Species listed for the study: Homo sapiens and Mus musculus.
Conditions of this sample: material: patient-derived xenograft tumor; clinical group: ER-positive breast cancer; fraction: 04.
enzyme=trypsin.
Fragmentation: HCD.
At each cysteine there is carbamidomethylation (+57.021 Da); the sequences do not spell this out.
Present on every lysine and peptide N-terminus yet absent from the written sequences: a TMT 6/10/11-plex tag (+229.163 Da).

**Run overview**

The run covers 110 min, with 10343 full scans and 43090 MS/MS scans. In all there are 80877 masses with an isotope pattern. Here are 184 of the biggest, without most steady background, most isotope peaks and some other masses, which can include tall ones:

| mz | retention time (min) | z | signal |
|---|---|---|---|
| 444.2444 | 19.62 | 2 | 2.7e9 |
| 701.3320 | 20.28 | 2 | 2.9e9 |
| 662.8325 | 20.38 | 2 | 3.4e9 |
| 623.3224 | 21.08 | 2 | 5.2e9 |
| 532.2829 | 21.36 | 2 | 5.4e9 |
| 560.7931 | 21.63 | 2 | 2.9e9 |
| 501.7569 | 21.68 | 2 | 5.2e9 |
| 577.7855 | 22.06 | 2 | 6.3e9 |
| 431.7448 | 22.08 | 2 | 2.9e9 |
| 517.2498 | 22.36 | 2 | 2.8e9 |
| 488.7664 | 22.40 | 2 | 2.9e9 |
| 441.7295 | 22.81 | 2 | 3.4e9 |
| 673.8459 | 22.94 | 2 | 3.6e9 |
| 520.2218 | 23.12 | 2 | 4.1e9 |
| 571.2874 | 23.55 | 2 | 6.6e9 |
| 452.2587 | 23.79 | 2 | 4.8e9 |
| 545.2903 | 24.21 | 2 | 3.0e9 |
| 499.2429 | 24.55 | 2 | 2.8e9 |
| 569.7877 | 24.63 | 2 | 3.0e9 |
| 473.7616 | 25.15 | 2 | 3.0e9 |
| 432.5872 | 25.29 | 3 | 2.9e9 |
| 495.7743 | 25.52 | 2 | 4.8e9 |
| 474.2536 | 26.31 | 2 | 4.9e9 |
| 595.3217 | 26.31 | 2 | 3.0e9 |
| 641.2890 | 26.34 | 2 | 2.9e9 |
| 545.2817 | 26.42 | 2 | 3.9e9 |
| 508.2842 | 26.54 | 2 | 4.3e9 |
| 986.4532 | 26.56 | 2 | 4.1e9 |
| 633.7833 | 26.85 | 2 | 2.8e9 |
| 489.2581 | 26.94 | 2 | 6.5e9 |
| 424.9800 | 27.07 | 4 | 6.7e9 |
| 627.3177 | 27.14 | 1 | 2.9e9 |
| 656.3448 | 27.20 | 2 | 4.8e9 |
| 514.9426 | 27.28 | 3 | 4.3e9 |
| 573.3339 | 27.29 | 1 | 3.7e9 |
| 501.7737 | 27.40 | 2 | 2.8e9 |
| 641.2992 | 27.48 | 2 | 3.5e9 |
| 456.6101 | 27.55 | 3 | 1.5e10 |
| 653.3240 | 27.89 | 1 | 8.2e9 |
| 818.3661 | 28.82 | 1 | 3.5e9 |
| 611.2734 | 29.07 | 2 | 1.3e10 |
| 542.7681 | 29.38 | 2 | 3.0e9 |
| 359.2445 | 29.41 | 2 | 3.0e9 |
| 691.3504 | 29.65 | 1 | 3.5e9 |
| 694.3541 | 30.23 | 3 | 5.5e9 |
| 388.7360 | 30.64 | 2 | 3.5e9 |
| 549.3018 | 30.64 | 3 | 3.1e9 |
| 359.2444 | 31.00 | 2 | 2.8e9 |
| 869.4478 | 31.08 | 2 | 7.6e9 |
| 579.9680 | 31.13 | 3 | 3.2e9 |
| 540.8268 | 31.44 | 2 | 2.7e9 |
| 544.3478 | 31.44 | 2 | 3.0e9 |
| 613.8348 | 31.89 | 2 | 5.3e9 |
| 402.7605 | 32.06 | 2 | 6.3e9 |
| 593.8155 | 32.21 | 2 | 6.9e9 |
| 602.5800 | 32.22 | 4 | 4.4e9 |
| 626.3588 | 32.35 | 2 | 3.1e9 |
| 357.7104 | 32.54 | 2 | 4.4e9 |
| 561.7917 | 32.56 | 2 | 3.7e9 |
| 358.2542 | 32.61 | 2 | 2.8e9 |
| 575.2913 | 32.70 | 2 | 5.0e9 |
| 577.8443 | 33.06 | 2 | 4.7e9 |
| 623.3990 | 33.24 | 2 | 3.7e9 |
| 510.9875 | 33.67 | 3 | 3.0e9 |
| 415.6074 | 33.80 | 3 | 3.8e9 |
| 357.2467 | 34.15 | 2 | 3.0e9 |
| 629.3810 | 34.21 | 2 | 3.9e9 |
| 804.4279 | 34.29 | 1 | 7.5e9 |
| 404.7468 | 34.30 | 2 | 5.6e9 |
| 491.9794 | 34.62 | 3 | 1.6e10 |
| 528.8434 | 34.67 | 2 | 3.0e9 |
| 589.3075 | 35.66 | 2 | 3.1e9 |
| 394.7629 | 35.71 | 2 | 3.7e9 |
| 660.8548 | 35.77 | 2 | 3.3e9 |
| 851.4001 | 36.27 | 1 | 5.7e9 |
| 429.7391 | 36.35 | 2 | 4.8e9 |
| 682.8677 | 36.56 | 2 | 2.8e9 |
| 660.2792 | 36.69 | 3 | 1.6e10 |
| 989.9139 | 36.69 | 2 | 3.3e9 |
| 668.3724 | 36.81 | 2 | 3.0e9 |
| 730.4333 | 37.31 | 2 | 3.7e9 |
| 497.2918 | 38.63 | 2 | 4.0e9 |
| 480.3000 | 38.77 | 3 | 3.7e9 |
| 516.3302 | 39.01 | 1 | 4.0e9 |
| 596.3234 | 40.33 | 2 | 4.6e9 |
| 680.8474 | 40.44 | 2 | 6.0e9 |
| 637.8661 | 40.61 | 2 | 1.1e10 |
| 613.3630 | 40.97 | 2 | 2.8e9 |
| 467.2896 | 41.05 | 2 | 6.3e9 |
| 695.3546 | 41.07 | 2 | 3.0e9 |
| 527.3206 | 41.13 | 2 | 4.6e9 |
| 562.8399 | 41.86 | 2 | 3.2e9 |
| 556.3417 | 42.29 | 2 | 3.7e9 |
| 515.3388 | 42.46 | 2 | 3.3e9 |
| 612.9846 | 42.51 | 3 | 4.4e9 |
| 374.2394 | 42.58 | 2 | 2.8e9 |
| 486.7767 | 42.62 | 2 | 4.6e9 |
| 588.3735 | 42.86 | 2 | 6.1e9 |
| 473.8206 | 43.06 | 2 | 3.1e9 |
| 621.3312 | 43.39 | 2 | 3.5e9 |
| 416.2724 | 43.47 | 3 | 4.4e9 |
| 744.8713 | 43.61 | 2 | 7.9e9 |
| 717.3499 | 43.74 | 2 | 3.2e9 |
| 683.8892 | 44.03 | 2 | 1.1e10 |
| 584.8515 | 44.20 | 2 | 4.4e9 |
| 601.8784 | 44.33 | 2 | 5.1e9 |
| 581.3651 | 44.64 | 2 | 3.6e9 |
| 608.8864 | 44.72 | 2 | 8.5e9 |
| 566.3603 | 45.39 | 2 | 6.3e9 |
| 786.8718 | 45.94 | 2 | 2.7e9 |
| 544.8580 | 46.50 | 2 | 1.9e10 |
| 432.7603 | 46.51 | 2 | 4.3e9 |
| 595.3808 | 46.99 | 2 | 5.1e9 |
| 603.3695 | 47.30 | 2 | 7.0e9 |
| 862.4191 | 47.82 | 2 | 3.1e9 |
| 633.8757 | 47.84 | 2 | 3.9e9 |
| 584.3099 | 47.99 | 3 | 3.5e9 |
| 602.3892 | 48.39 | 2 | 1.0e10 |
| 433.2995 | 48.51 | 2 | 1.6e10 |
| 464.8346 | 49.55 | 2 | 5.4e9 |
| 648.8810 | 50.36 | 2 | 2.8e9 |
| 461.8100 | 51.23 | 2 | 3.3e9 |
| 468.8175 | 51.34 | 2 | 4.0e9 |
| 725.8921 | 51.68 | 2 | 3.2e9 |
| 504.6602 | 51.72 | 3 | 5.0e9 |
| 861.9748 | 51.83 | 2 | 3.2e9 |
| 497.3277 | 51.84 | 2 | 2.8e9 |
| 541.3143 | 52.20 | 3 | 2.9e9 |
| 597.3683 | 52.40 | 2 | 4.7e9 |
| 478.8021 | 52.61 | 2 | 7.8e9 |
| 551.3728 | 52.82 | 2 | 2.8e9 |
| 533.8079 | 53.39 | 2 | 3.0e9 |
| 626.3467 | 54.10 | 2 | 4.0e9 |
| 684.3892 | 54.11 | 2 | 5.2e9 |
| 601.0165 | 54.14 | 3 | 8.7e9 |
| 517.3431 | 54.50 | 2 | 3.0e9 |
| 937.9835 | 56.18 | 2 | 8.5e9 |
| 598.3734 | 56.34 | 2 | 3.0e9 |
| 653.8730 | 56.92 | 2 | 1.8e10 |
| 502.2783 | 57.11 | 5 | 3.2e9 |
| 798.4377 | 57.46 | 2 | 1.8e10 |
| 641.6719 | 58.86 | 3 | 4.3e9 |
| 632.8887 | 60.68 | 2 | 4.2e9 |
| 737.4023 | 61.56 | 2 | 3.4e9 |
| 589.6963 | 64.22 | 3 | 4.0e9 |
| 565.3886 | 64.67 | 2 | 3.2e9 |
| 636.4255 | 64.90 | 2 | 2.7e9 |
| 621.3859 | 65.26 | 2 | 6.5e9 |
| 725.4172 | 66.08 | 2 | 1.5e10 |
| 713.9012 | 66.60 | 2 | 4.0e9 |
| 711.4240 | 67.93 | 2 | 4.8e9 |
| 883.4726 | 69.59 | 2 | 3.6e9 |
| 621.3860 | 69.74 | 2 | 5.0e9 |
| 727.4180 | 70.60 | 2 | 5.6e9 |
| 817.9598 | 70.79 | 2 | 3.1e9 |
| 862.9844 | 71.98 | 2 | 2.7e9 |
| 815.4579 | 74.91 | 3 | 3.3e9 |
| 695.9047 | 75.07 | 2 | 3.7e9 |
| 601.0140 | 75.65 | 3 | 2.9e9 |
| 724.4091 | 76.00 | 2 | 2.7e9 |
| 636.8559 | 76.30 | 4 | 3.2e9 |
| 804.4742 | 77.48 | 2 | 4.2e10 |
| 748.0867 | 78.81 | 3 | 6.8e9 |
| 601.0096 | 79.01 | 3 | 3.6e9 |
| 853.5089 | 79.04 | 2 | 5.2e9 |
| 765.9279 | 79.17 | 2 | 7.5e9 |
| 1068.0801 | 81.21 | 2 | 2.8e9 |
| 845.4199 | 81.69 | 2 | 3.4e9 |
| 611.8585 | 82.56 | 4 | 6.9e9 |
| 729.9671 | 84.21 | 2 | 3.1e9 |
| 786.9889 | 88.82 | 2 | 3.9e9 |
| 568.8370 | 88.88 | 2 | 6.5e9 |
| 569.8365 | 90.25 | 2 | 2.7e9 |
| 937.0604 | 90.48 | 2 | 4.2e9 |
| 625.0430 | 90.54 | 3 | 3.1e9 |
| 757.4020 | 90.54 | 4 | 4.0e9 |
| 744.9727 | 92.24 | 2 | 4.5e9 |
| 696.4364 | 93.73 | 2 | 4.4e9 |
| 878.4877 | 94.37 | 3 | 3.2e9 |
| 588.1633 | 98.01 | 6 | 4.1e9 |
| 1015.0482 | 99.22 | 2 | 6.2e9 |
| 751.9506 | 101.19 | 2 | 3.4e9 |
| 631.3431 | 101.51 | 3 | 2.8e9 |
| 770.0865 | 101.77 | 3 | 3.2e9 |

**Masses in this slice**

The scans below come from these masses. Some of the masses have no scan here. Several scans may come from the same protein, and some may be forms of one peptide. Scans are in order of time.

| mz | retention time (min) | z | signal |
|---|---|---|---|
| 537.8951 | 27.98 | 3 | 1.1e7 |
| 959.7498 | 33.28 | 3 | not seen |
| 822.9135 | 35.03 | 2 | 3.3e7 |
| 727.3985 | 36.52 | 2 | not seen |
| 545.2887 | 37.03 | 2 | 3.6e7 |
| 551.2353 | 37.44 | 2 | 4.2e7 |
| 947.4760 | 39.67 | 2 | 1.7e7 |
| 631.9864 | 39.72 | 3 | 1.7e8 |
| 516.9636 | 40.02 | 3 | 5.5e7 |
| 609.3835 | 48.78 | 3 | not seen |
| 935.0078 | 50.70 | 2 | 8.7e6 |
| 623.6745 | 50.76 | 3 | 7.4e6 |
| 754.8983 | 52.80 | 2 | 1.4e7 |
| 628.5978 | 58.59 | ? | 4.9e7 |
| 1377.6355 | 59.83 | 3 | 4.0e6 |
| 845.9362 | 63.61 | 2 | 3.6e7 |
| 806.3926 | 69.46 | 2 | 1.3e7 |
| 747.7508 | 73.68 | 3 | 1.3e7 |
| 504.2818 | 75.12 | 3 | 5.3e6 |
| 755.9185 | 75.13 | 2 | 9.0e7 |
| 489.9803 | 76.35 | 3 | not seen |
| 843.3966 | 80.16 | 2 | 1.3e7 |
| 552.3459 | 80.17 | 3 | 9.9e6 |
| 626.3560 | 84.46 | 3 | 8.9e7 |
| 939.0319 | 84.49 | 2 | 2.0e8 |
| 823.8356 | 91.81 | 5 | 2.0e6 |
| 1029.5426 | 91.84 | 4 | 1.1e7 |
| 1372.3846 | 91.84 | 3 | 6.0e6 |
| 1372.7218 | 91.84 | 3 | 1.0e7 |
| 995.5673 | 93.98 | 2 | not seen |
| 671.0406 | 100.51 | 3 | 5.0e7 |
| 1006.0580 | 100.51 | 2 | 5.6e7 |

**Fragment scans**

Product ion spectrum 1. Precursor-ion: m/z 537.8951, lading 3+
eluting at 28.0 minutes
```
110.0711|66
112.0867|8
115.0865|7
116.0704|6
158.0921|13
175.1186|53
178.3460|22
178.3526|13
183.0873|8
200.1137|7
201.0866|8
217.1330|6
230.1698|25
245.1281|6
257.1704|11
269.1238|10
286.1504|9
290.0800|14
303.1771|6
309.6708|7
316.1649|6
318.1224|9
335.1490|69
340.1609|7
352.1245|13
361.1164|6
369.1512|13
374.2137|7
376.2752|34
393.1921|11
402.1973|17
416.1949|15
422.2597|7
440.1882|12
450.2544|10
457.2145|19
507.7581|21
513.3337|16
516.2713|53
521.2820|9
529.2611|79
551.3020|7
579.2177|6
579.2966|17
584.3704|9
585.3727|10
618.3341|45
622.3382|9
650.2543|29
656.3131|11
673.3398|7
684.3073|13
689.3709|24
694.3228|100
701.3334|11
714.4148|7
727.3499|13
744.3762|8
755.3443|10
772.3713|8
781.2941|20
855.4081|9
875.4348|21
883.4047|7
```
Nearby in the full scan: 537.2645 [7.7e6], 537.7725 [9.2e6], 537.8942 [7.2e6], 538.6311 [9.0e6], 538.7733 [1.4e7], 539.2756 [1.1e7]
Explained peaks:
175.1186 → y1+
335.1490 → y2+
579.2177 → y4+
650.2543 → y5+
781.2941 → y6+
450.2544 → b2+
579.2966 → b3+
694.3228 → b4+
416.1949 → b5++
158.0921 → y1-NH3+
318.1224 → y2-NH3+
422.2597 → a2+
551.3020 → a3+
110.0711 → H immonium
112.0867 → R-NH3 immonium
230.1698 → whole tag
Peptide: GYEDHMAEDCR
Est. probability: 99%
Other possibilities: none close

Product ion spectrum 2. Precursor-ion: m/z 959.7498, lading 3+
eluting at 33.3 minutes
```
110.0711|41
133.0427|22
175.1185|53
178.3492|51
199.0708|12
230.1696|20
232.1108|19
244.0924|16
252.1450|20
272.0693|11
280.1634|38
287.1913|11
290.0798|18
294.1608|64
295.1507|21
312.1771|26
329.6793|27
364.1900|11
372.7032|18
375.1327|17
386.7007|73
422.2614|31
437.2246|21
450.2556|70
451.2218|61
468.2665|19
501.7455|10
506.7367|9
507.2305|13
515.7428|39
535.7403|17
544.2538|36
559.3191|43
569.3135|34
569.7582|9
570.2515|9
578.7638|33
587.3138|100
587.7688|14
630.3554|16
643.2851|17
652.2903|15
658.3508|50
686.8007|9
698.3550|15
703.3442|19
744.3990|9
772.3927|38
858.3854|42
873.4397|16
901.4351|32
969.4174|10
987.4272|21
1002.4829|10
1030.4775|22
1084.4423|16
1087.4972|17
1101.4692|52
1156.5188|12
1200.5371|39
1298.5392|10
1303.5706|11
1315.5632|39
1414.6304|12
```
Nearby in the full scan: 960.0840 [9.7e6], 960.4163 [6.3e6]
Explained peaks:
175.1185 → y1+
312.1771 → y2+
468.2665 → y4+
569.3135 → y5+
698.3550 → y6+
858.3854 → y7+
987.4272 → y8+
1101.4692 → y9+
1200.5371 → y10+
1315.5632 → y11+
1414.6304 → y12+
287.1913 → b1+
450.2556 → b2+
587.3138 → b3+
294.1608 → b3++
658.3508 → b4+
329.6793 → b4++
772.3927 → b5+
386.7007 → b5++
901.4351 → b6+
451.2218 → b6++
1030.4775 → b7+
515.7428 → b7++
1087.4972 → b8+
544.2538 → b8++
587.7688 → b9++
1303.5706 → b10+
652.2903 → b10++
295.1507 → y2-NH3+
969.4174 → y8-H2O+
1084.4423 → y9-NH3+
1298.5392 → y11-NH3+
506.7367 → b7-H2O++
507.2305 → b7-NH3++
535.7403 → b8-NH3++
1156.5188 → b9-H2O+
578.7638 → b9-H2O++
643.2851 → b10-H2O++
422.2614 → a2+
559.3191 → a3+
630.3554 → a4+
744.3990 → a5+
873.4397 → a6+
1002.4829 → a7+
244.0924 → internal NE
272.0693 → internal EC-H2O
290.0798 → internal EC
375.1327 → internal CVD
110.0711 → H immonium
133.0427 → C(cam) immonium
230.1696 → whole tag
Peptide: GYHANEEGSECVDVNECETGVHR
Est. probability: 99%
Other possibilities: none close

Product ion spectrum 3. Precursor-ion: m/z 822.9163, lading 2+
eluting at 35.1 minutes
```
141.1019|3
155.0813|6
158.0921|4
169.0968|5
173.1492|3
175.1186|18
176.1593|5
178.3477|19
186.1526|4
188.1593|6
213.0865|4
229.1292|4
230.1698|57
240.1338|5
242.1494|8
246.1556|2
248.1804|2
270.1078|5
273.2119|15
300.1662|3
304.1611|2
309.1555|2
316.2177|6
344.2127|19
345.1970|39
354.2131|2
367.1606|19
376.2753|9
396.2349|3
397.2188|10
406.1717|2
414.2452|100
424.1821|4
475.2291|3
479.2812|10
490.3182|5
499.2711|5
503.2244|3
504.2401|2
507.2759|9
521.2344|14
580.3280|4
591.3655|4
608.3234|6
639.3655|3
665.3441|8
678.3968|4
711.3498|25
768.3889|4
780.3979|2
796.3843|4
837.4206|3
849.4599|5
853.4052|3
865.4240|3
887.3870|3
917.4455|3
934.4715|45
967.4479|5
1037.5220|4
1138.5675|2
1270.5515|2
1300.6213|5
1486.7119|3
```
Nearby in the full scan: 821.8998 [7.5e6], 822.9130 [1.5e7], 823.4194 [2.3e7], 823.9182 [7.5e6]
Explained peaks:
175.1186 → y1+
246.1556 → y2+
414.2452 → y4+
780.3979 → y8+
837.4206 → y9+
934.4715 → y10+
1300.6213 → y14+
345.1970 → b1+
499.2711 → b3+
711.3498 → b5+
865.4240 → b7+
158.0921 → y1-NH3+
229.1292 → y2-NH3+
300.1662 → y3-NH3+
396.2349 → y4-H2O+
397.2188 → y4-NH3+
917.4455 → y10-NH3+
141.1019 → internal PA-CO
155.0813 → internal PG
169.0968 → internal PA
213.0865 → internal PD
240.1338 → internal PAA
270.1078 → internal GPD
309.1555 → internal PGPG
367.1606 → internal PGPD
521.2344 → internal PGPDPG
230.1698 → whole tag
Peptide: DPGPDPGPGPDPAAR
Est. probability: 90%
Other possibilities: none close

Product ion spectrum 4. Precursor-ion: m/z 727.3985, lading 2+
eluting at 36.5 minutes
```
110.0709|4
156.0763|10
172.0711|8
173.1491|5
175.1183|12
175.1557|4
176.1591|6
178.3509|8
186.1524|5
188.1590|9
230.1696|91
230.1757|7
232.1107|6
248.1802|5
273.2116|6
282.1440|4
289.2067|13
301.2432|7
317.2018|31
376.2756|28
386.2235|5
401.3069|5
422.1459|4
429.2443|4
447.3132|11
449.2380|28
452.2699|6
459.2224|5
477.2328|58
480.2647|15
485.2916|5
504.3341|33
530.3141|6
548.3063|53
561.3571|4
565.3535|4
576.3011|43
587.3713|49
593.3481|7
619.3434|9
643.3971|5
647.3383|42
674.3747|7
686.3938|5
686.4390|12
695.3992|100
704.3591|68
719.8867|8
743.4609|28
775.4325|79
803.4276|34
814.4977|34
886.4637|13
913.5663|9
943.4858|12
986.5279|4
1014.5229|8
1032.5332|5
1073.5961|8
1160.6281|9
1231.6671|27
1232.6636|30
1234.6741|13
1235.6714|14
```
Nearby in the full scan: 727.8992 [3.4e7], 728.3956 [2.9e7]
Explained peaks:
376.2756 → y1+
447.3132 → y2+
504.3341 → y3+
317.2018 → b1+
477.2328 → b2+
576.3011 → b3+
647.3383 → b4+
704.3591 → b5+
803.4276 → b6+
587.3713 → y4-CH4SO+
686.4390 → y5-CH4SO+
743.4609 → y6-CH4SO+
814.4977 → y7-CH4SO+
913.5663 → y8-CH4SO+
1073.5961 → y9-CH4SO+
459.2224 → b2-H2O+
886.4637 → b7-CH4SO+
943.4858 → b8-CH4SO+
1014.5229 → b9-CH4SO+
289.2067 → a1+
449.2380 → a2+
548.3063 → a3+
619.3434 → a4+
775.4325 → a6+
695.3992 → precursor-CH4SO++
230.1696 → whole tag
Peptide: SCVAGVM(ox)GAK
Est. probability: 99%
Other possibilities: none close

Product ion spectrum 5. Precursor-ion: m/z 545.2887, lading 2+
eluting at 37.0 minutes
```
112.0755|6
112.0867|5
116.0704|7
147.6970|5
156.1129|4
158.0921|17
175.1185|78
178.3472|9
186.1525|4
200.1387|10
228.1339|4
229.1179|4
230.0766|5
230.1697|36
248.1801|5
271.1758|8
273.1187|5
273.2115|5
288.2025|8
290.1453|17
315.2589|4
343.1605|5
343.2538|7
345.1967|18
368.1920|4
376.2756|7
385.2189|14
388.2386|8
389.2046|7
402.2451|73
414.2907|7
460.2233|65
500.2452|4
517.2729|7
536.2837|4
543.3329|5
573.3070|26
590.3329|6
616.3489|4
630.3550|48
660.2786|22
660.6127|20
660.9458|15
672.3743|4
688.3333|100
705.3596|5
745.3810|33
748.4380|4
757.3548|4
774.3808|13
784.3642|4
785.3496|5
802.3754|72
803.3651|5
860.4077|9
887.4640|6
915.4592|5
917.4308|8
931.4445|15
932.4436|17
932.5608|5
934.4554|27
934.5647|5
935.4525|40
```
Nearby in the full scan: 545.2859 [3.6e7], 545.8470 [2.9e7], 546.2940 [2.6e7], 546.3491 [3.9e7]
Explained peaks:
175.1185 → y1+
288.2025 → y2+
402.2451 → y3+
517.2729 → y4+
630.3550 → y5+
745.3810 → y6+
345.1967 → b1+
460.2233 → b2+
573.3070 → b3+
688.3333 → b4+
802.3754 → b5+
915.4592 → b6+
158.0921 → y1-NH3+
271.1758 → y2-NH3+
385.2189 → y3-NH3+
500.2452 → y4-NH3+
784.3642 → b5-H2O+
785.3496 → b5-NH3+
774.3808 → a5+
887.4640 → a6+
536.2837 → precursor-H2O++
200.1387 → internal NI-CO
228.1339 → internal NI
229.1179 → internal DL
230.0766 → internal DN
343.1605 → internal LDN
112.0867 → R-NH3 immonium
230.1697 → whole tag
Peptide: DDLDNIR
Est. probability: 99%
Other possibilities: none close

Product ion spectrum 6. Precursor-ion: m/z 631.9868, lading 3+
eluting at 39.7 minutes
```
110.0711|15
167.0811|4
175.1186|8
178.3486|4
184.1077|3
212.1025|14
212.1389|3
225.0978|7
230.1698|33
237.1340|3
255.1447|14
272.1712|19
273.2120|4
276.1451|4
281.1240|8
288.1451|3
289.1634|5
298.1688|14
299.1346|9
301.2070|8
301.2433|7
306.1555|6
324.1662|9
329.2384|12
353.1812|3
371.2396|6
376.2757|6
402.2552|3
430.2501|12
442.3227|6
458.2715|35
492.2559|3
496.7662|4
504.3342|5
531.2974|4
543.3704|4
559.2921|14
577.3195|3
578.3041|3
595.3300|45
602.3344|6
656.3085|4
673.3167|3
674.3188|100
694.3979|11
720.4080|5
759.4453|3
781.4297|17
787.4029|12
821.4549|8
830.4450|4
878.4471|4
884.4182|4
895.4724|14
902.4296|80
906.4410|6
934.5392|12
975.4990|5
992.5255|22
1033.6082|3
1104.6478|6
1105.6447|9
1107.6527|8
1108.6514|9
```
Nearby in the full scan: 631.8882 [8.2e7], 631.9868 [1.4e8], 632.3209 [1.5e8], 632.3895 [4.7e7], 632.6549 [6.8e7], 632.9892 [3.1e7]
Explained peaks:
175.1186 → y1+
272.1712 → y2+
371.2396 → y3+
458.2715 → y4+
595.3300 → y5+
298.1688 → y5++
694.3979 → y6+
781.4297 → y7+
895.4724 → y8+
992.5255 → y9+
496.7662 → y9++
301.2070 → b1+
430.2501 → b2+
559.2921 → b3+
674.3188 → b4+
787.4029 → b5+
902.4296 → b6+
255.1447 → y2-NH3+
577.3195 → y5-H2O+
578.3041 → y5-NH3+
289.1634 → y5-H2O++
878.4471 → y8-NH3+
975.4990 → y9-NH3+
656.3085 → b4-H2O+
884.4182 → b6-H2O+
273.2120 → a1+
402.2552 → a2+
531.2974 → a3+
184.1077 → internal PN-CO
212.1025 → internal PN
225.0978 → internal HS
237.1340 → internal VH
281.1240 → internal PNS-H2O
299.1346 → internal PNS
306.1555 → internal SVH-H2O
324.1662 → internal SVH
110.0711 → H immonium
230.1698 → whole tag
Peptide: AEEDIDPNSVHSVPR
Est. probability: 99%
Other possibilities: none close

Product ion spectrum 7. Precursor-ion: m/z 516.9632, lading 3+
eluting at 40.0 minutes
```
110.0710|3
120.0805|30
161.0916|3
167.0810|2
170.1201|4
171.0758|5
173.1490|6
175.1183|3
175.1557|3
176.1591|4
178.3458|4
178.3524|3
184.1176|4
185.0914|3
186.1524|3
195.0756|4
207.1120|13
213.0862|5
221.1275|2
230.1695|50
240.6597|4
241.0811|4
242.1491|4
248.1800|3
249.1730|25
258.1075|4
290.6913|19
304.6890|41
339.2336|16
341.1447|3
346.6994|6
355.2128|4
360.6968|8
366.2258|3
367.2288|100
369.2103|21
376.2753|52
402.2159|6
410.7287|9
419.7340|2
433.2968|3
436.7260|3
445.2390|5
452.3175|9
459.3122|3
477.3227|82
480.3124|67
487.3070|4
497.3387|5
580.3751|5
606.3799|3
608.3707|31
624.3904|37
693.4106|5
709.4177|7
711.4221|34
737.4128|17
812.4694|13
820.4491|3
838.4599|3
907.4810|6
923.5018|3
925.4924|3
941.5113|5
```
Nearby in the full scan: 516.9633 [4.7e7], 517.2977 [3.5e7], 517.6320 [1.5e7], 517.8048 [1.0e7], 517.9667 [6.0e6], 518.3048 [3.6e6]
Explained peaks:
376.2753 → y1+
367.2288 → b1+
184.1176 → b1++
480.3124 → b2+
240.6597 → b2++
608.3707 → b3+
304.6890 → b3++
737.4128 → b4+
369.2103 → b4++
360.6968 → b4-NH3++
339.2336 → a1+
452.3175 → a2+
580.3751 → a3+
709.4177 → a4+
242.1491 → internal LQ
258.1075 → internal QE
110.0710 → H immonium
230.1695 → whole tag
Peptide: HLQEEHGLK
Est. probability: 70%
Other possibilities: none of these (30%)

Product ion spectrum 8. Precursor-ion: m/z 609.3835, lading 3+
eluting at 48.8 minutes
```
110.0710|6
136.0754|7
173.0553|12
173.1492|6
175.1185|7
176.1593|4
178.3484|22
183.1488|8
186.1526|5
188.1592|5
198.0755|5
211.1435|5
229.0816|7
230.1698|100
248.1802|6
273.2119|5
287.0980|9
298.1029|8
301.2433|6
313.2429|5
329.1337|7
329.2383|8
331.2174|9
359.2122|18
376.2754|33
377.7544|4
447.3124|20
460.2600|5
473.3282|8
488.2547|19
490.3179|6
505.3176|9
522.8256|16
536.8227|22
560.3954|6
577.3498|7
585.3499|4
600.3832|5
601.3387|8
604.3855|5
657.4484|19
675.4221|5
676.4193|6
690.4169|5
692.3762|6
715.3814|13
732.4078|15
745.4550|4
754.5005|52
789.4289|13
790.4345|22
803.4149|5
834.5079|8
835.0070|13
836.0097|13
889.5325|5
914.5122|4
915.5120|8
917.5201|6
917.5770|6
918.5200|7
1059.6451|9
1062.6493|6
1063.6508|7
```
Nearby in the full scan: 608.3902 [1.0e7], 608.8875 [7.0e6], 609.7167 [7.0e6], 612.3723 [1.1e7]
Explained peaks:
376.2754 → y1+
447.3124 → y2+
560.3954 → y3+
657.4484 → y4+
754.5005 → y5+
377.7544 → y5++
359.2122 → b1+
488.2547 → b2+
601.3387 → b3+
715.3814 → b4+
536.8227 → b5++
585.3499 → b6++
690.4169 → b8++
331.2174 → a1+
460.2600 → a2+
230.1698 → whole tag
Peptide: EEINKPPIAK
Est. probability: 99%
Other possibilities: none close

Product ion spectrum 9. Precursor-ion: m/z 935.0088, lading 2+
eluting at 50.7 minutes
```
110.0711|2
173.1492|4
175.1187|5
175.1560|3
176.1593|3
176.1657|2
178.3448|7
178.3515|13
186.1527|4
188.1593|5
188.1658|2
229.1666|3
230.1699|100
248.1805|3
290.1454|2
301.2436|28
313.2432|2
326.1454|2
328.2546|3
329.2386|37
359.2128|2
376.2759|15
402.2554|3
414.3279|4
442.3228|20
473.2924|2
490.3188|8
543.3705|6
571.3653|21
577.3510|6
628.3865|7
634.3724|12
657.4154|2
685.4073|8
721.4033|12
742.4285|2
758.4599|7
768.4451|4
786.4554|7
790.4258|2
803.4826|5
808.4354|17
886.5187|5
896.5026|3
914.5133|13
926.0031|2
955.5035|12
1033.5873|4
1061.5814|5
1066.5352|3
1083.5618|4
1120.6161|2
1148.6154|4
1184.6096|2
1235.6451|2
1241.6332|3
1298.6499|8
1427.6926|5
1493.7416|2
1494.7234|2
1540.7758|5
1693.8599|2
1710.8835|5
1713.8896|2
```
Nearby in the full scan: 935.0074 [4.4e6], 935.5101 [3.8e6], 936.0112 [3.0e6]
Explained peaks:
376.2759 → y1+
490.3188 → y2+
577.3510 → y3+
634.3724 → y4+
721.4033 → y5+
808.4354 → y6+
955.5035 → y7+
1083.5618 → y8+
1184.6096 → y9+
1241.6332 → y10+
1298.6499 → y11+
1427.6926 → y12+
1540.7758 → y13+
329.2386 → b1+
442.3228 → b2+
571.3653 → b3+
628.3865 → b4+
685.4073 → b5+
786.4554 → b6+
914.5133 → b7+
1061.5814 → b8+
1148.6154 → b9+
1235.6451 → b10+
1493.7416 → b13+
473.2924 → y2-NH3+
790.4258 → y6-H2O+
1066.5352 → y8-NH3+
768.4451 → b6-H2O+
896.5026 → b7-H2O+
301.2436 → a1+
414.3279 → a2+
543.3705 → a3+
657.4154 → a5+
758.4599 → a6+
886.5187 → a7+
1033.5873 → a8+
1120.6161 → a9+
926.0031 → precursor-H2O++
230.1699 → whole tag
Peptide: VLEGGTQFSSGSNK
Est. probability: 99%
Other possibilities: none close

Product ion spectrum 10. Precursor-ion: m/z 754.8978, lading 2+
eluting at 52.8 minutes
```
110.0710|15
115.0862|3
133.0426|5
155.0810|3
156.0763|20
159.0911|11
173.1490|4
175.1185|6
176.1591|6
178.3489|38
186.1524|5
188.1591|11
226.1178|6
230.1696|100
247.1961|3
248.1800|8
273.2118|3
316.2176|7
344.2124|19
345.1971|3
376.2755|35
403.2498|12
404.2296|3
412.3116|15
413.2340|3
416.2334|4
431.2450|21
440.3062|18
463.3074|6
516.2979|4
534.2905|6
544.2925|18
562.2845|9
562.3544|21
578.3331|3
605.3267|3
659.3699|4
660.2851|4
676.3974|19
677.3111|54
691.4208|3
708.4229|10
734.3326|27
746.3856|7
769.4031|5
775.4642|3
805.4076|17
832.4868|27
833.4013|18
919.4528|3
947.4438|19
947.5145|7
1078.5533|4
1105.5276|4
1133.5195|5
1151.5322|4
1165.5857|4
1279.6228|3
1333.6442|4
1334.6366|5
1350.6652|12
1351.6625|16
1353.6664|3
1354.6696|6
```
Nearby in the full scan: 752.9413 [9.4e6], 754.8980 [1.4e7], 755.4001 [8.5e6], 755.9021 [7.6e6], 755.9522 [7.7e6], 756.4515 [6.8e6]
Explained peaks:
376.2755 → y1+
562.3544 → y2+
676.3974 → y3+
775.4642 → y4+
832.4868 → y5+
947.5145 → y6+
1078.5533 → y7+
1165.5857 → y8+
344.2124 → b1+
431.2450 → b2+
562.2845 → b3+
677.3111 → b4+
734.3326 → b5+
833.4013 → b6+
947.4438 → b7+
1133.5195 → b8+
659.3699 → y3-NH3+
413.2340 → b2-H2O+
660.2851 → b4-NH3+
316.2176 → a1+
403.2498 → a2+
534.2905 → a3+
805.4076 → a6+
919.4528 → a7+
1105.5276 → a8+
746.3856 → precursor-NH3++
159.0911 → W immonium
230.1696 → whole tag
Peptide: NSMDGVNWK
Est. probability: 99%
Other possibilities: none close

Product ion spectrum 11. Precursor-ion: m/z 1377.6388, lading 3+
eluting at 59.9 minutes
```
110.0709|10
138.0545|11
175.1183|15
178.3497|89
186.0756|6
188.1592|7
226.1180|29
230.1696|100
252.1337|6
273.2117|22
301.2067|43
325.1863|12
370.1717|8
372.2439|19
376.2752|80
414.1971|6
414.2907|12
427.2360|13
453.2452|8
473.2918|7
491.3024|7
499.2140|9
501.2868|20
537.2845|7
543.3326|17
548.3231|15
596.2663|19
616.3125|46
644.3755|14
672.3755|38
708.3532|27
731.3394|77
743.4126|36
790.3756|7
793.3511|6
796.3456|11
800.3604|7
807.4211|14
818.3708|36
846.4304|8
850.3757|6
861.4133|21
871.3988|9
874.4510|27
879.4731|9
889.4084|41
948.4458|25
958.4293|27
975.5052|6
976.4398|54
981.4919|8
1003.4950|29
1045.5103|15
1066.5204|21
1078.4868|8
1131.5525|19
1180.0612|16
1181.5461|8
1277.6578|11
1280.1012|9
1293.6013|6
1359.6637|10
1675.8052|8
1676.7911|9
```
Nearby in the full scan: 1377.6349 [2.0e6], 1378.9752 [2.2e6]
Explained peaks:
376.2752 → y1+
491.3024 → y2+
548.3231 → y3+
708.3532 → y4+
807.4211 → y5+
1066.5204 → y7+
1181.5461 → y8+
1045.5103 → y16++
1180.0612 → y19++
1280.1012 → y21++
301.2067 → b1+
372.2439 → b2+
501.2868 → b3+
616.3125 → b4+
731.3394 → b5+
818.3708 → b6+
889.4084 → b7+
976.4398 → b8+
800.3604 → b6-H2O+
871.3988 → b7-H2O+
958.4293 → b8-H2O+
273.2117 → a1+
473.2918 → a3+
790.3756 → a6+
861.4133 → a7+
948.4458 → a8+
226.1180 → internal PGA
252.1337 → internal PPG
499.2140 → internal PGAASD
230.1696 → whole tag
Peptide: AAEDDSASPPGAASDAEPGDEERPGLQVDCVVCGDK selected as M+1
Est. probability: 99%
Other possibilities: none close

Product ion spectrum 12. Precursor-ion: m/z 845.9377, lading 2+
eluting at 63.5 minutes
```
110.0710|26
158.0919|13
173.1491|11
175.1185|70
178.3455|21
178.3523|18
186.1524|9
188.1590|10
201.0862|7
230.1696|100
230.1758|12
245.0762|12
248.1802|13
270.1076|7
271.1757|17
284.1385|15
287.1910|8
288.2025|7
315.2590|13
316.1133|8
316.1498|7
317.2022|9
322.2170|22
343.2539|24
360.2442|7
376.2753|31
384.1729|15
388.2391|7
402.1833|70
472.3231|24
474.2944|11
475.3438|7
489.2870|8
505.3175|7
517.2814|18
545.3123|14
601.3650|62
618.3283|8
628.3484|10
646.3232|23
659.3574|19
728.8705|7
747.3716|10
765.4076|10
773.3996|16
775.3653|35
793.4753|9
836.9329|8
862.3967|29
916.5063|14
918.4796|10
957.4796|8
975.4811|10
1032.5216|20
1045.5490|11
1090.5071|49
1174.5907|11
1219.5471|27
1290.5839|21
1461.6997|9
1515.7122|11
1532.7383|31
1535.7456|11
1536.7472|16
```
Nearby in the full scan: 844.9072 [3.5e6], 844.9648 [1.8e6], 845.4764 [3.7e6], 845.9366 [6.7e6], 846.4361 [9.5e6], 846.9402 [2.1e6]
Explained peaks:
175.1185 → y1+
288.2025 → y2+
472.3231 → y4+
601.3650 → y5+
916.5063 → y8+
1045.5490 → y9+
1174.5907 → y10+
287.1910 → b1+
388.2391 → b2+
517.2814 → b3+
646.3232 → b4+
775.3653 → b5+
862.3967 → b6+
975.4811 → b7+
1090.5071 → b8+
1219.5471 → b9+
1290.5839 → b10+
158.0919 → y1-NH3+
271.1757 → y2-NH3+
360.2442 → a2+
489.2870 → a3+
618.3283 → a4+
747.3716 → a5+
836.9329 → precursor-H2O++
201.0862 → internal EA
245.0762 → internal DE
316.1133 → internal DEA
316.1498 → internal SLD
230.1696 → whole tag
Peptide: GTEEESLDEALLR
Est. probability: 99%
Other possibilities: none close

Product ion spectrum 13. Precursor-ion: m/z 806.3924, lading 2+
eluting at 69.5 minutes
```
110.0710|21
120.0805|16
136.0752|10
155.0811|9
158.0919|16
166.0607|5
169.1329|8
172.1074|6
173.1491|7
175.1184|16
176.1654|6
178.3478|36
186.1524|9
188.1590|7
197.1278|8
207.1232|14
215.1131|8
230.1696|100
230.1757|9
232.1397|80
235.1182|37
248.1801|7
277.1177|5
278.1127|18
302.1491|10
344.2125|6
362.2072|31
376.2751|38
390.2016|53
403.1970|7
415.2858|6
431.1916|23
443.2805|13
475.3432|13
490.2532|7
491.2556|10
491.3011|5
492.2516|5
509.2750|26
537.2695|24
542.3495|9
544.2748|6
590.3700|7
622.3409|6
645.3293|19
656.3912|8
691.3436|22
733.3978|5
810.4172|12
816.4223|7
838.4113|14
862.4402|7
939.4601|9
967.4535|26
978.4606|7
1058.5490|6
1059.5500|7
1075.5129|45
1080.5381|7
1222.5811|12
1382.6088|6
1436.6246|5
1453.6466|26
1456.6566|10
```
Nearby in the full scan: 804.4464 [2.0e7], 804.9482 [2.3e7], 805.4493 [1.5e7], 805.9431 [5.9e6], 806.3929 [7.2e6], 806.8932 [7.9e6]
Explained peaks:
175.1184 → y1+
232.1397 → y2+
645.3293 → y6+
978.4606 → y9+
1075.5129 → y10+
1222.5811 → y11+
390.2016 → b1+
537.2695 → b2+
691.3436 → b4+
838.4113 → b5+
967.4535 → b6+
1080.5381 → b7+
158.0919 → y1-NH3+
215.1131 → y2-NH3+
362.2072 → a1+
509.2750 → a2+
810.4172 → a5+
939.4601 → a6+
155.0811 → internal PG
277.1177 → internal FE
302.1491 → internal FPG
431.1916 → internal PGFE
544.2748 → internal PGFEL
120.0805 → F immonium
230.1696 → whole tag
Peptide: CFPGFELQGDGR
Est. probability: 99%
Other possibilities: none close

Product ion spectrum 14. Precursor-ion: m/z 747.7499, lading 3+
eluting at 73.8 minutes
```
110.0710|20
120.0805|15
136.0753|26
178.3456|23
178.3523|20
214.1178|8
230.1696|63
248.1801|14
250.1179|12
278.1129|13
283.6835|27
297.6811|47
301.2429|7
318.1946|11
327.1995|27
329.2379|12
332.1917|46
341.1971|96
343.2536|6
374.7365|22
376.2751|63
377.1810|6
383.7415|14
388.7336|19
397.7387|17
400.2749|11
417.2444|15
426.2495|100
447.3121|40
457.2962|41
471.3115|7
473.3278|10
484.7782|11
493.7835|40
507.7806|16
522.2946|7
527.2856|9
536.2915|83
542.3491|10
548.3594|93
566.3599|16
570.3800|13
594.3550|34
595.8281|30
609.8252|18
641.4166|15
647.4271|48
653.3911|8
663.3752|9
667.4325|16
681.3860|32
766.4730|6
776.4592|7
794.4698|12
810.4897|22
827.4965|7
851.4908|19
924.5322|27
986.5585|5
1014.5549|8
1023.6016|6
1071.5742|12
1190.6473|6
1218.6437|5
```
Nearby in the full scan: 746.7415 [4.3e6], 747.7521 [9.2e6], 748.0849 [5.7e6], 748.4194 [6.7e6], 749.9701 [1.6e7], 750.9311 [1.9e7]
Explained peaks:
376.2751 → y1+
447.3121 → y2+
548.3594 → y3+
647.4271 → y4+
810.4897 → y5+
924.5322 → y6+
1023.6016 → y7+
329.2379 → b1+
400.2749 → b2+
457.2962 → b3+
594.3550 → b4+
297.6811 → b4++
681.3860 → b5+
341.1971 → b5++
794.4698 → b6+
397.7387 → b6++
851.4908 → b7+
426.2495 → b7++
1014.5549 → b8+
507.7806 → b8++
1071.5742 → b9+
536.2915 → b9++
1218.6437 → b10+
609.8252 → b10++
663.3752 → b5-H2O+
332.1917 → b5-H2O++
776.4592 → b6-H2O+
388.7336 → b6-H2O++
417.2444 → b7-H2O++
527.2856 → b9-H2O++
301.2429 → a1+
566.3599 → a4+
653.3911 → a5+
766.4730 → a6+
986.5585 → a8+
1190.6473 → a10+
214.1178 → internal VN
250.1179 → internal NY-CO
278.1129 → internal NY
377.1810 → internal VNY
110.0710 → H immonium
120.0805 → F immonium
136.0753 → Y immonium
230.1696 → whole tag
Peptide: VAGHSLGYGFVNYVTAK
Est. probability: 99%
Other possibilities: none close

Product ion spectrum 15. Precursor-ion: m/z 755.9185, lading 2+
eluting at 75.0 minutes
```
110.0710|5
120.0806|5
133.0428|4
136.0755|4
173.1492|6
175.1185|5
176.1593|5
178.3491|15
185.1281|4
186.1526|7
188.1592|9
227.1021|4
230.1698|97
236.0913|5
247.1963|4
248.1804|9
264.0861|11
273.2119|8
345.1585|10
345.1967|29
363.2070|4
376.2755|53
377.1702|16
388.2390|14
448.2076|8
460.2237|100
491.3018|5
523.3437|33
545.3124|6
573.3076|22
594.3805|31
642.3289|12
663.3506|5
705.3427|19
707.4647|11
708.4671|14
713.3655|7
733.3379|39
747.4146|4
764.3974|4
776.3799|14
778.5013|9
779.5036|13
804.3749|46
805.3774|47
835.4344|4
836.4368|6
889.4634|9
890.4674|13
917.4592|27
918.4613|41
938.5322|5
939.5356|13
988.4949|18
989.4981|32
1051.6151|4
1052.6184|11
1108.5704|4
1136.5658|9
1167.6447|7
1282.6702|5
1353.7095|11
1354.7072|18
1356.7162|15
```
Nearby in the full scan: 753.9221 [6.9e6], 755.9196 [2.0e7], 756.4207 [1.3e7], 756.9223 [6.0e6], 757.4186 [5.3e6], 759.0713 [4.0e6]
Explained peaks:
376.2755 → y1+
523.3437 → y2+
594.3805 → y3+
707.4647 → y4+
778.5013 → y5+
938.5322 → y6+
1051.6151 → y7+
345.1967 → b1+
460.2237 → b2+
573.3076 → b3+
733.3379 → b4+
804.3749 → b5+
917.4592 → b6+
988.4949 → b7+
545.3124 → a3+
705.3427 → a4+
776.3799 → a5+
889.4634 → a6+
185.1281 → internal AL
345.1585 → internal LCA
120.0806 → F immonium
133.0428 → C(cam) immonium
230.1698 → whole tag
805.3774 → b5+ iso1
Peptide: DDLCALAFK
Est. probability: 99%
Other possibilities: none close

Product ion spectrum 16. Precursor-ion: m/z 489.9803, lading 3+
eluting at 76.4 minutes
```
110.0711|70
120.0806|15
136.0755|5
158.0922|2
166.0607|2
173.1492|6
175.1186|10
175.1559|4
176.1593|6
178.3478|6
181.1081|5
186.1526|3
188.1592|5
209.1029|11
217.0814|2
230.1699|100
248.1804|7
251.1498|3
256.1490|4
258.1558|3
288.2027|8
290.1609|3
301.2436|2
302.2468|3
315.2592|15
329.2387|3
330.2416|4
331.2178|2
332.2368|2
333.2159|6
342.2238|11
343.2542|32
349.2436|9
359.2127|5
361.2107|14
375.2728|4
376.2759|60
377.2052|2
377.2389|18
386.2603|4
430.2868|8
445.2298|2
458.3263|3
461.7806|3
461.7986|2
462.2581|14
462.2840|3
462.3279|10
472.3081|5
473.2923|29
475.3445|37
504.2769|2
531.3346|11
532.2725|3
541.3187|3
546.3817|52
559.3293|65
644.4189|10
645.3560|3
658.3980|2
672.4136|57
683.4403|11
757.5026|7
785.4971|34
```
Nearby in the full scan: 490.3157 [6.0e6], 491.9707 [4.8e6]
Explained peaks:
376.2759 → y1+
475.3445 → y2+
546.3817 → y3+
683.4403 → y4+
342.2238 → y4++
343.2542 → b1+
430.2868 → b2+
559.3293 → b3+
672.4136 → b4+
785.4971 → b5+
461.7806 → b6++
541.3187 → b3-H2O+
315.2592 → a1+
531.3346 → a3+
644.4189 → a4+
757.5026 → a5+
181.1081 → internal HA-CO
209.1029 → internal HA
217.0814 → internal SE
251.1498 → internal LH
110.0711 → H immonium
230.1699 → whole tag
462.2840 → b6++ iso1
Peptide: LSELLHAVK
Est. probability: 99%
Other possibilities: none close

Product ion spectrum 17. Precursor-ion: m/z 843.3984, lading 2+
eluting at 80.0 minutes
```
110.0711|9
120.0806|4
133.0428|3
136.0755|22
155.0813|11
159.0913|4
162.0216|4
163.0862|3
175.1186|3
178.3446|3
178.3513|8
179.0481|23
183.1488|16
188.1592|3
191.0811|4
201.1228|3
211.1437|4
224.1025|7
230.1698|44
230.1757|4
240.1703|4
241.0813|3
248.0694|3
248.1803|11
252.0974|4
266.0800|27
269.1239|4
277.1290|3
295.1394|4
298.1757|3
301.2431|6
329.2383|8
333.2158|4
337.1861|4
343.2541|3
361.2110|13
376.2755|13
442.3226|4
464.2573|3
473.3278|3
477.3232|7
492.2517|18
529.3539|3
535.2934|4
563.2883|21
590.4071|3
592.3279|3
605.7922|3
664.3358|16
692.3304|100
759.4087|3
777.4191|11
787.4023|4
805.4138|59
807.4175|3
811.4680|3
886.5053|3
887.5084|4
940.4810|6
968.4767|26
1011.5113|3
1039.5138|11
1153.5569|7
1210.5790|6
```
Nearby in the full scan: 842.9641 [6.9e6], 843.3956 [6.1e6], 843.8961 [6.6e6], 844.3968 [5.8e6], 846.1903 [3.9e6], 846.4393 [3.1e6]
Explained peaks:
179.0481 → y1+
266.0800 → y2+
361.2110 → b1+
492.2517 → b2+
563.2883 → b3+
692.3304 → b4+
805.4138 → b5+
968.4767 → b6+
1039.5138 → b7+
1153.5569 → b8+
1210.5790 → b9+
248.0694 → y2-H2O+
787.4023 → b5-H2O+
333.2158 → a1+
464.2573 → a2+
535.2934 → a3+
664.3358 → a4+
777.4191 → a5+
940.4810 → a6+
155.0813 → internal GP
183.1488 → internal PI-CO
201.1228 → internal IS
211.1437 → internal PI
269.1239 → internal NGP
298.1757 → internal PIS
133.0428 → C(cam) immonium
136.0755 → Y immonium
230.1698 → whole tag
Peptide: MMAEIYANGPISC
Est. probability: 99%
Other possibilities: none close

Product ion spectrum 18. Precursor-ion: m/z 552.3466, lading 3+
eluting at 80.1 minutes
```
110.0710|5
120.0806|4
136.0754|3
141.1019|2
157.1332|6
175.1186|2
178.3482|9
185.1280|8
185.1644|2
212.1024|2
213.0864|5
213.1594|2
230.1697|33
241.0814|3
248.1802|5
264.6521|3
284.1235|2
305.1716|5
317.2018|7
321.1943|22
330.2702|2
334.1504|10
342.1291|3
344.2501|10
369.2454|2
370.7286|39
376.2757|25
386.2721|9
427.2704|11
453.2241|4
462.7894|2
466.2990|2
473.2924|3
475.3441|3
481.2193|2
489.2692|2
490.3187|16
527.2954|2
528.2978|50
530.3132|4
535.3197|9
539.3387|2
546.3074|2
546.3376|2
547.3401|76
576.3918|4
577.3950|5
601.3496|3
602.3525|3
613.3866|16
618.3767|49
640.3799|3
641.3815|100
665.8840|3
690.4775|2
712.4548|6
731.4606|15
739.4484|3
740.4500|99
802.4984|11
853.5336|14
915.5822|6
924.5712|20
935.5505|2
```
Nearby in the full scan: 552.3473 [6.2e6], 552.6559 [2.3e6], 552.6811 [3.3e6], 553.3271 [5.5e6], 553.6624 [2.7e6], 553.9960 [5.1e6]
Explained peaks:
376.2757 → y1+
490.3187 → y2+
547.3401 → y3+
618.3767 → y4+
731.4606 → y5+
802.4984 → y6+
915.5822 → y7+
317.2018 → b1+
528.2978 → b3+
641.3815 → b4+
740.4500 → b5+
853.5336 → b6+
924.5712 → b7+
473.2924 → y2-NH3+
530.3132 → y3-NH3+
601.3496 → y4-NH3+
613.3866 → a4+
712.4548 → a5+
546.3376 → precursor-H2O+++
157.1332 → internal IA-CO
185.1280 → internal IA
185.1644 → internal IV-CO
212.1024 → internal PN
213.1594 → internal IV
230.1697 → whole tag
Peptide: SPNIVIALAGNK
Est. probability: 99%
Other possibilities: none close

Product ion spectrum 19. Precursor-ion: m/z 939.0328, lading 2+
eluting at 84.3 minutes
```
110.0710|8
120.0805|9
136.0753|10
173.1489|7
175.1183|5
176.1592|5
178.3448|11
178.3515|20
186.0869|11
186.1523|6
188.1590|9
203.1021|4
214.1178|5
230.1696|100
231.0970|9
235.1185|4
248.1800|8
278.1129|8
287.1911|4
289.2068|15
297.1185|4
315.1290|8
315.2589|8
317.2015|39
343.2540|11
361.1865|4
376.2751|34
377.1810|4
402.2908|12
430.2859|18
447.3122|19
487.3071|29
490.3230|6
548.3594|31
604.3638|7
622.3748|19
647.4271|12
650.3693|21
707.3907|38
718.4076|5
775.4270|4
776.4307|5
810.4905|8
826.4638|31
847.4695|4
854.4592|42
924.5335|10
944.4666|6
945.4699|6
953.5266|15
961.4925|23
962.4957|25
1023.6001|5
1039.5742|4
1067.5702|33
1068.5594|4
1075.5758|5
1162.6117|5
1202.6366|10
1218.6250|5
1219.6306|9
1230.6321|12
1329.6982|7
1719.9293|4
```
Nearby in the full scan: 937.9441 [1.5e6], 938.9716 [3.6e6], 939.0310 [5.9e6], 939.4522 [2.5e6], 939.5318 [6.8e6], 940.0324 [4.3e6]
Relative to scan 14, the neutral mass is about 364.18 Da lighter. Recurring here: that scan's y1+, y2+, y3+, y4+, y5+, y6+ and y7+. Moved by the same mass: scan 14's b5+ to 317.2015 (b1+ here), b6+ to 430.2859 (b2+ here), b7+ to 487.3071 (b3+ here), b8+ to 650.3693 (b4+ here), b9+ to 707.3907 (b5+ here).
Explained peaks:
376.2751 → y1+
447.3122 → y2+
548.3594 → y3+
647.4271 → y4+
810.4905 → y5+
924.5335 → y6+
1023.6001 → y7+
317.2015 → b1+
430.2859 → b2+
487.3071 → b3+
650.3693 → b4+
707.3907 → b5+
854.4592 → b6+
953.5266 → b7+
1067.5702 → b8+
1230.6321 → b9+
1329.6982 → b10+
289.2068 → a1+
402.2908 → a2+
622.3748 → a4+
826.4638 → a6+
1039.5742 → a8+
1202.6366 → a9+
214.1178 → internal VN
278.1129 → internal NY
361.1865 → internal FVN
377.1810 → internal VNY
120.0805 → F immonium
136.0753 → Y immonium
230.1696 → whole tag
Peptide: SLGYGFVNYVTAK
Est. probability: 99%
Other possibilities: none close

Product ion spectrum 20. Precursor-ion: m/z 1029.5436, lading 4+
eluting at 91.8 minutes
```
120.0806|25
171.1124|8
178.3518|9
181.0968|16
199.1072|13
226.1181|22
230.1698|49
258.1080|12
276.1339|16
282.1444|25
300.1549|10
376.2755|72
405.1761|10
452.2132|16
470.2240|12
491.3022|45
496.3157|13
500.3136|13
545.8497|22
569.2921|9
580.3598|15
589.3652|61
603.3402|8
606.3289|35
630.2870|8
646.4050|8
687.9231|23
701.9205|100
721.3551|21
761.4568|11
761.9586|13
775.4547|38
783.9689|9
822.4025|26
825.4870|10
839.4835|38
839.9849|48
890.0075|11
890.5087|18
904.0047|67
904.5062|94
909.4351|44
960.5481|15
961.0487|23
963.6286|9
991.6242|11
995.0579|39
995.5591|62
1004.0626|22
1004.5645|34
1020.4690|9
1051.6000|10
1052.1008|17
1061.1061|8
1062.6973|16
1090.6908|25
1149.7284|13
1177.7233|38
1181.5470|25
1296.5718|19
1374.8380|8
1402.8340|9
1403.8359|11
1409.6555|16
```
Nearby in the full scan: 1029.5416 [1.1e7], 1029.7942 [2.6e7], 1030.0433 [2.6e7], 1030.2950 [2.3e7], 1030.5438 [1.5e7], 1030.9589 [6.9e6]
Explained peaks:
376.2755 → y1+
491.3022 → y2+
606.3289 → y3+
721.3551 → y4+
822.4025 → y5+
909.4351 → y6+
1181.5470 → y9+
1296.5718 → y10+
1409.6555 → y11+
500.3136 → b2+
991.6242 → b7+
496.3157 → b7++
1090.6908 → b8+
545.8497 → b8++
1177.7233 → b9+
589.3652 → b9++
1402.8340 → b11+
701.9205 → b11++
775.4547 → b12++
839.4835 → b13++
904.0047 → b14++
960.5481 → b15++
1004.0626 → b16++
1020.4690 → y7-NH3+
580.3598 → b9-H2O++
995.0579 → b16-H2O++
995.5591 → b16-NH3++
1051.6000 → b17-H2O++
1052.1008 → b17-NH3++
963.6286 → a7+
1062.6973 → a8+
1149.7284 → a9+
1374.8380 → a11+
171.1124 → internal PT-CO
181.0968 → internal PT-H2O
199.1072 → internal PT
226.1181 → internal PQ
258.1080 → internal QE
276.1339 → internal QF
282.1444 → internal PTT-H2O
300.1549 → internal PTT
405.1761 → internal FQE
630.2870 → internal PQFQE
120.0806 → F immonium
230.1698 → whole tag
839.9849 → b13++ iso1
904.5062 → b14++ iso1
961.0487 → b15++ iso1
1004.5645 → b16++ iso1
1403.8359 → b11+ iso1
Peptide: NRPPIAIVSPQFQEISLPTTSTVIDGSQSTDDDK
Est. probability: 99%
Other possibilities: none close

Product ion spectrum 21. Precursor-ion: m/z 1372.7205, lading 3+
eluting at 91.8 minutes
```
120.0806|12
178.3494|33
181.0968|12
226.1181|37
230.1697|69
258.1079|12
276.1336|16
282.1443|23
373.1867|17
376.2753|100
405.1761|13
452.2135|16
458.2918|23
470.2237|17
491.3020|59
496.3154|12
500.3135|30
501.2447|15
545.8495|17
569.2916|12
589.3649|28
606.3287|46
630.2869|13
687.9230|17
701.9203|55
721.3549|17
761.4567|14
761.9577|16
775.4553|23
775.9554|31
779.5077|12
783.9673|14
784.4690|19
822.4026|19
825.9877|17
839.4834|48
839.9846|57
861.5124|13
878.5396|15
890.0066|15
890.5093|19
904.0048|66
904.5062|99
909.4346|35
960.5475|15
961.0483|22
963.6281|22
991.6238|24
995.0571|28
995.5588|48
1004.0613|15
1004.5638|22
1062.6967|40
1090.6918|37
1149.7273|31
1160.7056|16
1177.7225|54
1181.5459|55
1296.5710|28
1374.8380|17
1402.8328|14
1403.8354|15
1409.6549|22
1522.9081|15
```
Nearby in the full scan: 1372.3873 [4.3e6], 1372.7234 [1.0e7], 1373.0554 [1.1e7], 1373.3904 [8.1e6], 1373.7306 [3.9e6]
Explained peaks:
376.2753 → y1+
491.3020 → y2+
606.3287 → y3+
721.3549 → y4+
822.4026 → y5+
909.4346 → y6+
1181.5459 → y9+
1296.5710 → y10+
1409.6549 → y11+
500.3135 → b2+
878.5396 → b6+
991.6238 → b7+
496.3154 → b7++
1090.6918 → b8+
545.8495 → b8++
1177.7225 → b9+
589.3649 → b9++
1402.8328 → b11+
701.9203 → b11++
775.4553 → b12++
839.4834 → b13++
904.0048 → b14++
960.5475 → b15++
1004.0613 → b16++
861.5124 → b6-NH3+
1160.7056 → b9-NH3+
995.0571 → b16-H2O++
995.5588 → b16-NH3++
963.6281 → a7+
1062.6967 → a8+
1149.7273 → a9+
1374.8380 → a11+
226.1181 → internal PQ
258.1079 → internal QE
276.1336 → internal QF
373.1867 → internal PQF
405.1761 → internal FQE
501.2447 → internal PQFQ
630.2869 → internal PQFQE
120.0806 → F immonium
230.1697 → whole tag
775.9554 → b12++ iso1
839.9846 → b13++ iso1
904.5062 → b14++ iso1
961.0483 → b15++ iso1
1004.5638 → b16++ iso1
1403.8354 → b11+ iso1
Peptide: NRPPIAIVSPQFQEISLPTTSTVIDGSQSTDDDK selected as M+1
Est. probability: 99%
Other possibilities: none close

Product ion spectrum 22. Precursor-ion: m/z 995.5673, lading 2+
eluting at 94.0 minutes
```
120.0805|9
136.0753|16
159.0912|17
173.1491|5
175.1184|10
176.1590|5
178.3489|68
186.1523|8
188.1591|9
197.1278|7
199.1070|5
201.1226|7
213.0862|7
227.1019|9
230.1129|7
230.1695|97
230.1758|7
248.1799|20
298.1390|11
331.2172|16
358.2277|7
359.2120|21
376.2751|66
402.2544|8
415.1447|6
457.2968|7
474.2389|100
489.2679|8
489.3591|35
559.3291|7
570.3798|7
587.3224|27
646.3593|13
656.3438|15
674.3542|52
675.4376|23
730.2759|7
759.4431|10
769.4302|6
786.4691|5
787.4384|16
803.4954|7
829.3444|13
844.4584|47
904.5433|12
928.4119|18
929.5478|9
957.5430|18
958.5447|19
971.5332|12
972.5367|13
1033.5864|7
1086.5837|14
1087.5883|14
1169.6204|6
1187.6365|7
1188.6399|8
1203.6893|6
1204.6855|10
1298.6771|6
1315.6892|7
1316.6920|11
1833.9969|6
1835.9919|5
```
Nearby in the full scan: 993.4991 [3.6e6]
Explained peaks:
376.2751 → y1+
489.3591 → y2+
675.4376 → y3+
803.4954 → y4+
904.5433 → y5+
1033.5864 → y6+
1203.6893 → y8+
359.2120 → b1+
474.2389 → b2+
587.3224 → b3+
674.3542 → b4+
787.4384 → b5+
844.4584 → b6+
957.5430 → b7+
1086.5837 → b8+
1187.6365 → b9+
1315.6892 → b10+
786.4691 → y4-NH3+
656.3438 → b4-H2O+
769.4302 → b5-H2O+
1169.6204 → b9-H2O+
331.2172 → a1+
559.3291 → a3+
646.3593 → a4+
759.4431 → a5+
929.5478 → a7+
201.1226 → internal LS
230.1129 → internal TQ
159.0912 → W immonium
230.1695 → whole tag
958.5447 → b7+ iso1
1087.5883 → b8+ iso1
1188.6399 → b9+ iso1
1316.6920 → b10+ iso1
Peptide: EDLSLGLETQWLK
Est. probability: 50%
Other possibilities: EDISLGLETQWLK (50%)
The sequence fits with Ile and with Leu.

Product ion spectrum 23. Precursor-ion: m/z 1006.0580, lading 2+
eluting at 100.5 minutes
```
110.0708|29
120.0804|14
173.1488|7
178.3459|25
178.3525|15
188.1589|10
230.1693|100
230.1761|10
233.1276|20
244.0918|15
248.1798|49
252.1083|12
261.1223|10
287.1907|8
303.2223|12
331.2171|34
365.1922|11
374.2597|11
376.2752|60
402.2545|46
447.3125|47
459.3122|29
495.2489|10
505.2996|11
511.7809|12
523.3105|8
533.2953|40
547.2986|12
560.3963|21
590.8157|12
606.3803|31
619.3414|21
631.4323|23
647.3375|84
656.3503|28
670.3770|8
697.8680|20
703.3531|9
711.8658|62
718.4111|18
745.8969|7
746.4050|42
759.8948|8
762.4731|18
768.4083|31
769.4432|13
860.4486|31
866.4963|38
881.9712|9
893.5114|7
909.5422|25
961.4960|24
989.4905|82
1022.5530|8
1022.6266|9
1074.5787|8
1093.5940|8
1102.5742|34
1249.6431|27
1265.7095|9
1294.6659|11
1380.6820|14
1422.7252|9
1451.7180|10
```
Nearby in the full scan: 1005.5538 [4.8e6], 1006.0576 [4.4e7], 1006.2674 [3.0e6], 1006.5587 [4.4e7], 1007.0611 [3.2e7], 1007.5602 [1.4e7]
Explained peaks:
376.2752 → y1+
447.3125 → y2+
560.3963 → y3+
631.4323 → y4+
762.4731 → y5+
909.5422 → y6+
1022.6266 → y7+
1265.7095 → y9+
331.2171 → b1+
402.2545 → b2+
533.2953 → b3+
647.3375 → b4+
746.4050 → b5+
860.4486 → b6+
989.4905 → b7+
1102.5742 → b8+
1249.6431 → b9+
1380.6820 → b10+
1451.7180 → b11+
303.2223 → a1+
374.2597 → a2+
505.2996 → a3+
619.3414 → a4+
718.4111 → a5+
961.4960 → a7+
1074.5787 → a8+
244.0918 → internal NE
120.0804 → F immonium
230.1693 → whole tag
Peptide: TAMNVNEIFMAIAK
Est. probability: 99%
Other possibilities: none close

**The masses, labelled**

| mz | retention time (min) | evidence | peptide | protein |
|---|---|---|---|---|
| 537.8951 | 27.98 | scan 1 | GYEDHMAEDCR | ELAVL1 |
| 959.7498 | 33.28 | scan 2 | GYHANEEGSECVDVNECETGVHR | Fbln2 |
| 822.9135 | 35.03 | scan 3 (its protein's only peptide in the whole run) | DPGPDPGPGPDPAAR | TRIM65 (rests on one peptide) |
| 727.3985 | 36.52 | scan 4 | SCVAGVM(ox)GAK | Fbln2 |
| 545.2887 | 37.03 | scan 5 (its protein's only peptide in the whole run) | DDLDNIR | ITGB5 (rests on one peptide) |
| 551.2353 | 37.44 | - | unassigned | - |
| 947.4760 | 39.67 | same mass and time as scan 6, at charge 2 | AEEDIDPNSVHSVPR | Fbln2 |
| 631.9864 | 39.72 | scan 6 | AEEDIDPNSVHSVPR | Fbln2 |
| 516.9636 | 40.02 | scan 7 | HLQEEHGLK (uncertain) | Uba7, if the peptide is right |
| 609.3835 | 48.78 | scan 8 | EEINKPPIAK | KIAA0319L |
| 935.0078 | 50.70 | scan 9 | VLEGGTQFSSGSNK | Uba7 |
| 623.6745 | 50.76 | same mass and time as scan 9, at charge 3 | VLEGGTQFSSGSNK | Uba7 |
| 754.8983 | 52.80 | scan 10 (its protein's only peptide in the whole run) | NSMDGVNWK | Cd74 (rests on one peptide) |
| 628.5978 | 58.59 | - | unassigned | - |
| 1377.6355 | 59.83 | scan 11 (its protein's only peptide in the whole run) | AAEDDSASPPGAASDAEPGDEERPGLQVDCVVCGDK selected as M+1 | NR2F6 (rests on one peptide) |
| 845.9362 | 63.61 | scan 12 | GTEEESLDEALLR | Uba7 |
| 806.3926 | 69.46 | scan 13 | CFPGFELQGDGR | Fbln2 |
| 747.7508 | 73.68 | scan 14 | VAGHSLGYGFVNYVTAK | ELAVL1 |
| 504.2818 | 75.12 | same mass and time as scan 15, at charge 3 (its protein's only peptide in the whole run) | DDLCALAFK | GFM2 (rests on one peptide) |
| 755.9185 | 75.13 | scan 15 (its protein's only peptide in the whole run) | DDLCALAFK | GFM2 (rests on one peptide) |
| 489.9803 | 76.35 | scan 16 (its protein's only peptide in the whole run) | LSELLHAVK | Urb1 (rests on one peptide) |
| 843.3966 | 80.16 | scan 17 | MMAEIYANGPISC | CTSZ |
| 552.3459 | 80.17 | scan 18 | SPNIVIALAGNK | RAB5C |
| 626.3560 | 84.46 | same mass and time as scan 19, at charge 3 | SLGYGFVNYVTAK | ELAVL1 |
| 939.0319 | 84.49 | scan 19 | SLGYGFVNYVTAK | ELAVL1 |
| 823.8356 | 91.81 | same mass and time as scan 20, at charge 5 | NRPPIAIVSPQFQEISLPTTSTVIDGSQSTDDDK | KIAA0319L |
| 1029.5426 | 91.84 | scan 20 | NRPPIAIVSPQFQEISLPTTSTVIDGSQSTDDDK | KIAA0319L |
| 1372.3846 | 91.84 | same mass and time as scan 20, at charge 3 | NRPPIAIVSPQFQEISLPTTSTVIDGSQSTDDDK | KIAA0319L |
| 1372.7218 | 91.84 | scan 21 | NRPPIAIVSPQFQEISLPTTSTVIDGSQSTDDDK selected as M+1 | KIAA0319L |
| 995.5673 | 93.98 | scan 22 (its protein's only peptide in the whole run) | EDLSLGLETQWLK (I or L uncertain) | Icam1 (rests on one peptide) |
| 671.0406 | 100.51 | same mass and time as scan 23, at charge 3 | TAMNVNEIFMAIAK | RAB5C |
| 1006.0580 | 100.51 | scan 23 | TAMNVNEIFMAIAK | RAB5C |

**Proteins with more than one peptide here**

- Scans 1, 14 and 19: 3 peptides of ELAV-like protein 1 (ELAVL1, Q15717, Homo sapiens). These scans cover residues 4-14 and 56-72 of its 326 residues.
- Scans 2, 4, 6 and 13: 4 peptides of Fibulin-2 (Fbln2, P37889, Mus musculus). These scans cover residues 407-421, 478-487, 621-632 and 883-905 of its 1221 residues.
- Scans 8, 20 and 21: 2 peptides of Dyslexia-associated protein KIAA0319-like protein (KIAA0319L, Q8IZA0, Homo sapiens). These scans cover residues 405-438 and 687-696 of its 1049 residues.
- Scans 9 and 12: 2 peptides of Ubiquitin-like modifier-activating enzyme 7 (Uba7, Q9DBK7, Mus musculus). These scans cover residues 322-334 and 672-685 of its 977 residues. Scan 7 may belong here too.
- Scans 18 and 23: 2 peptides of Ras-related protein Rab-5C (RAB5C, P51148, Homo sapiens). These scans cover residues 124-135 and 167-180 of its 216 residues.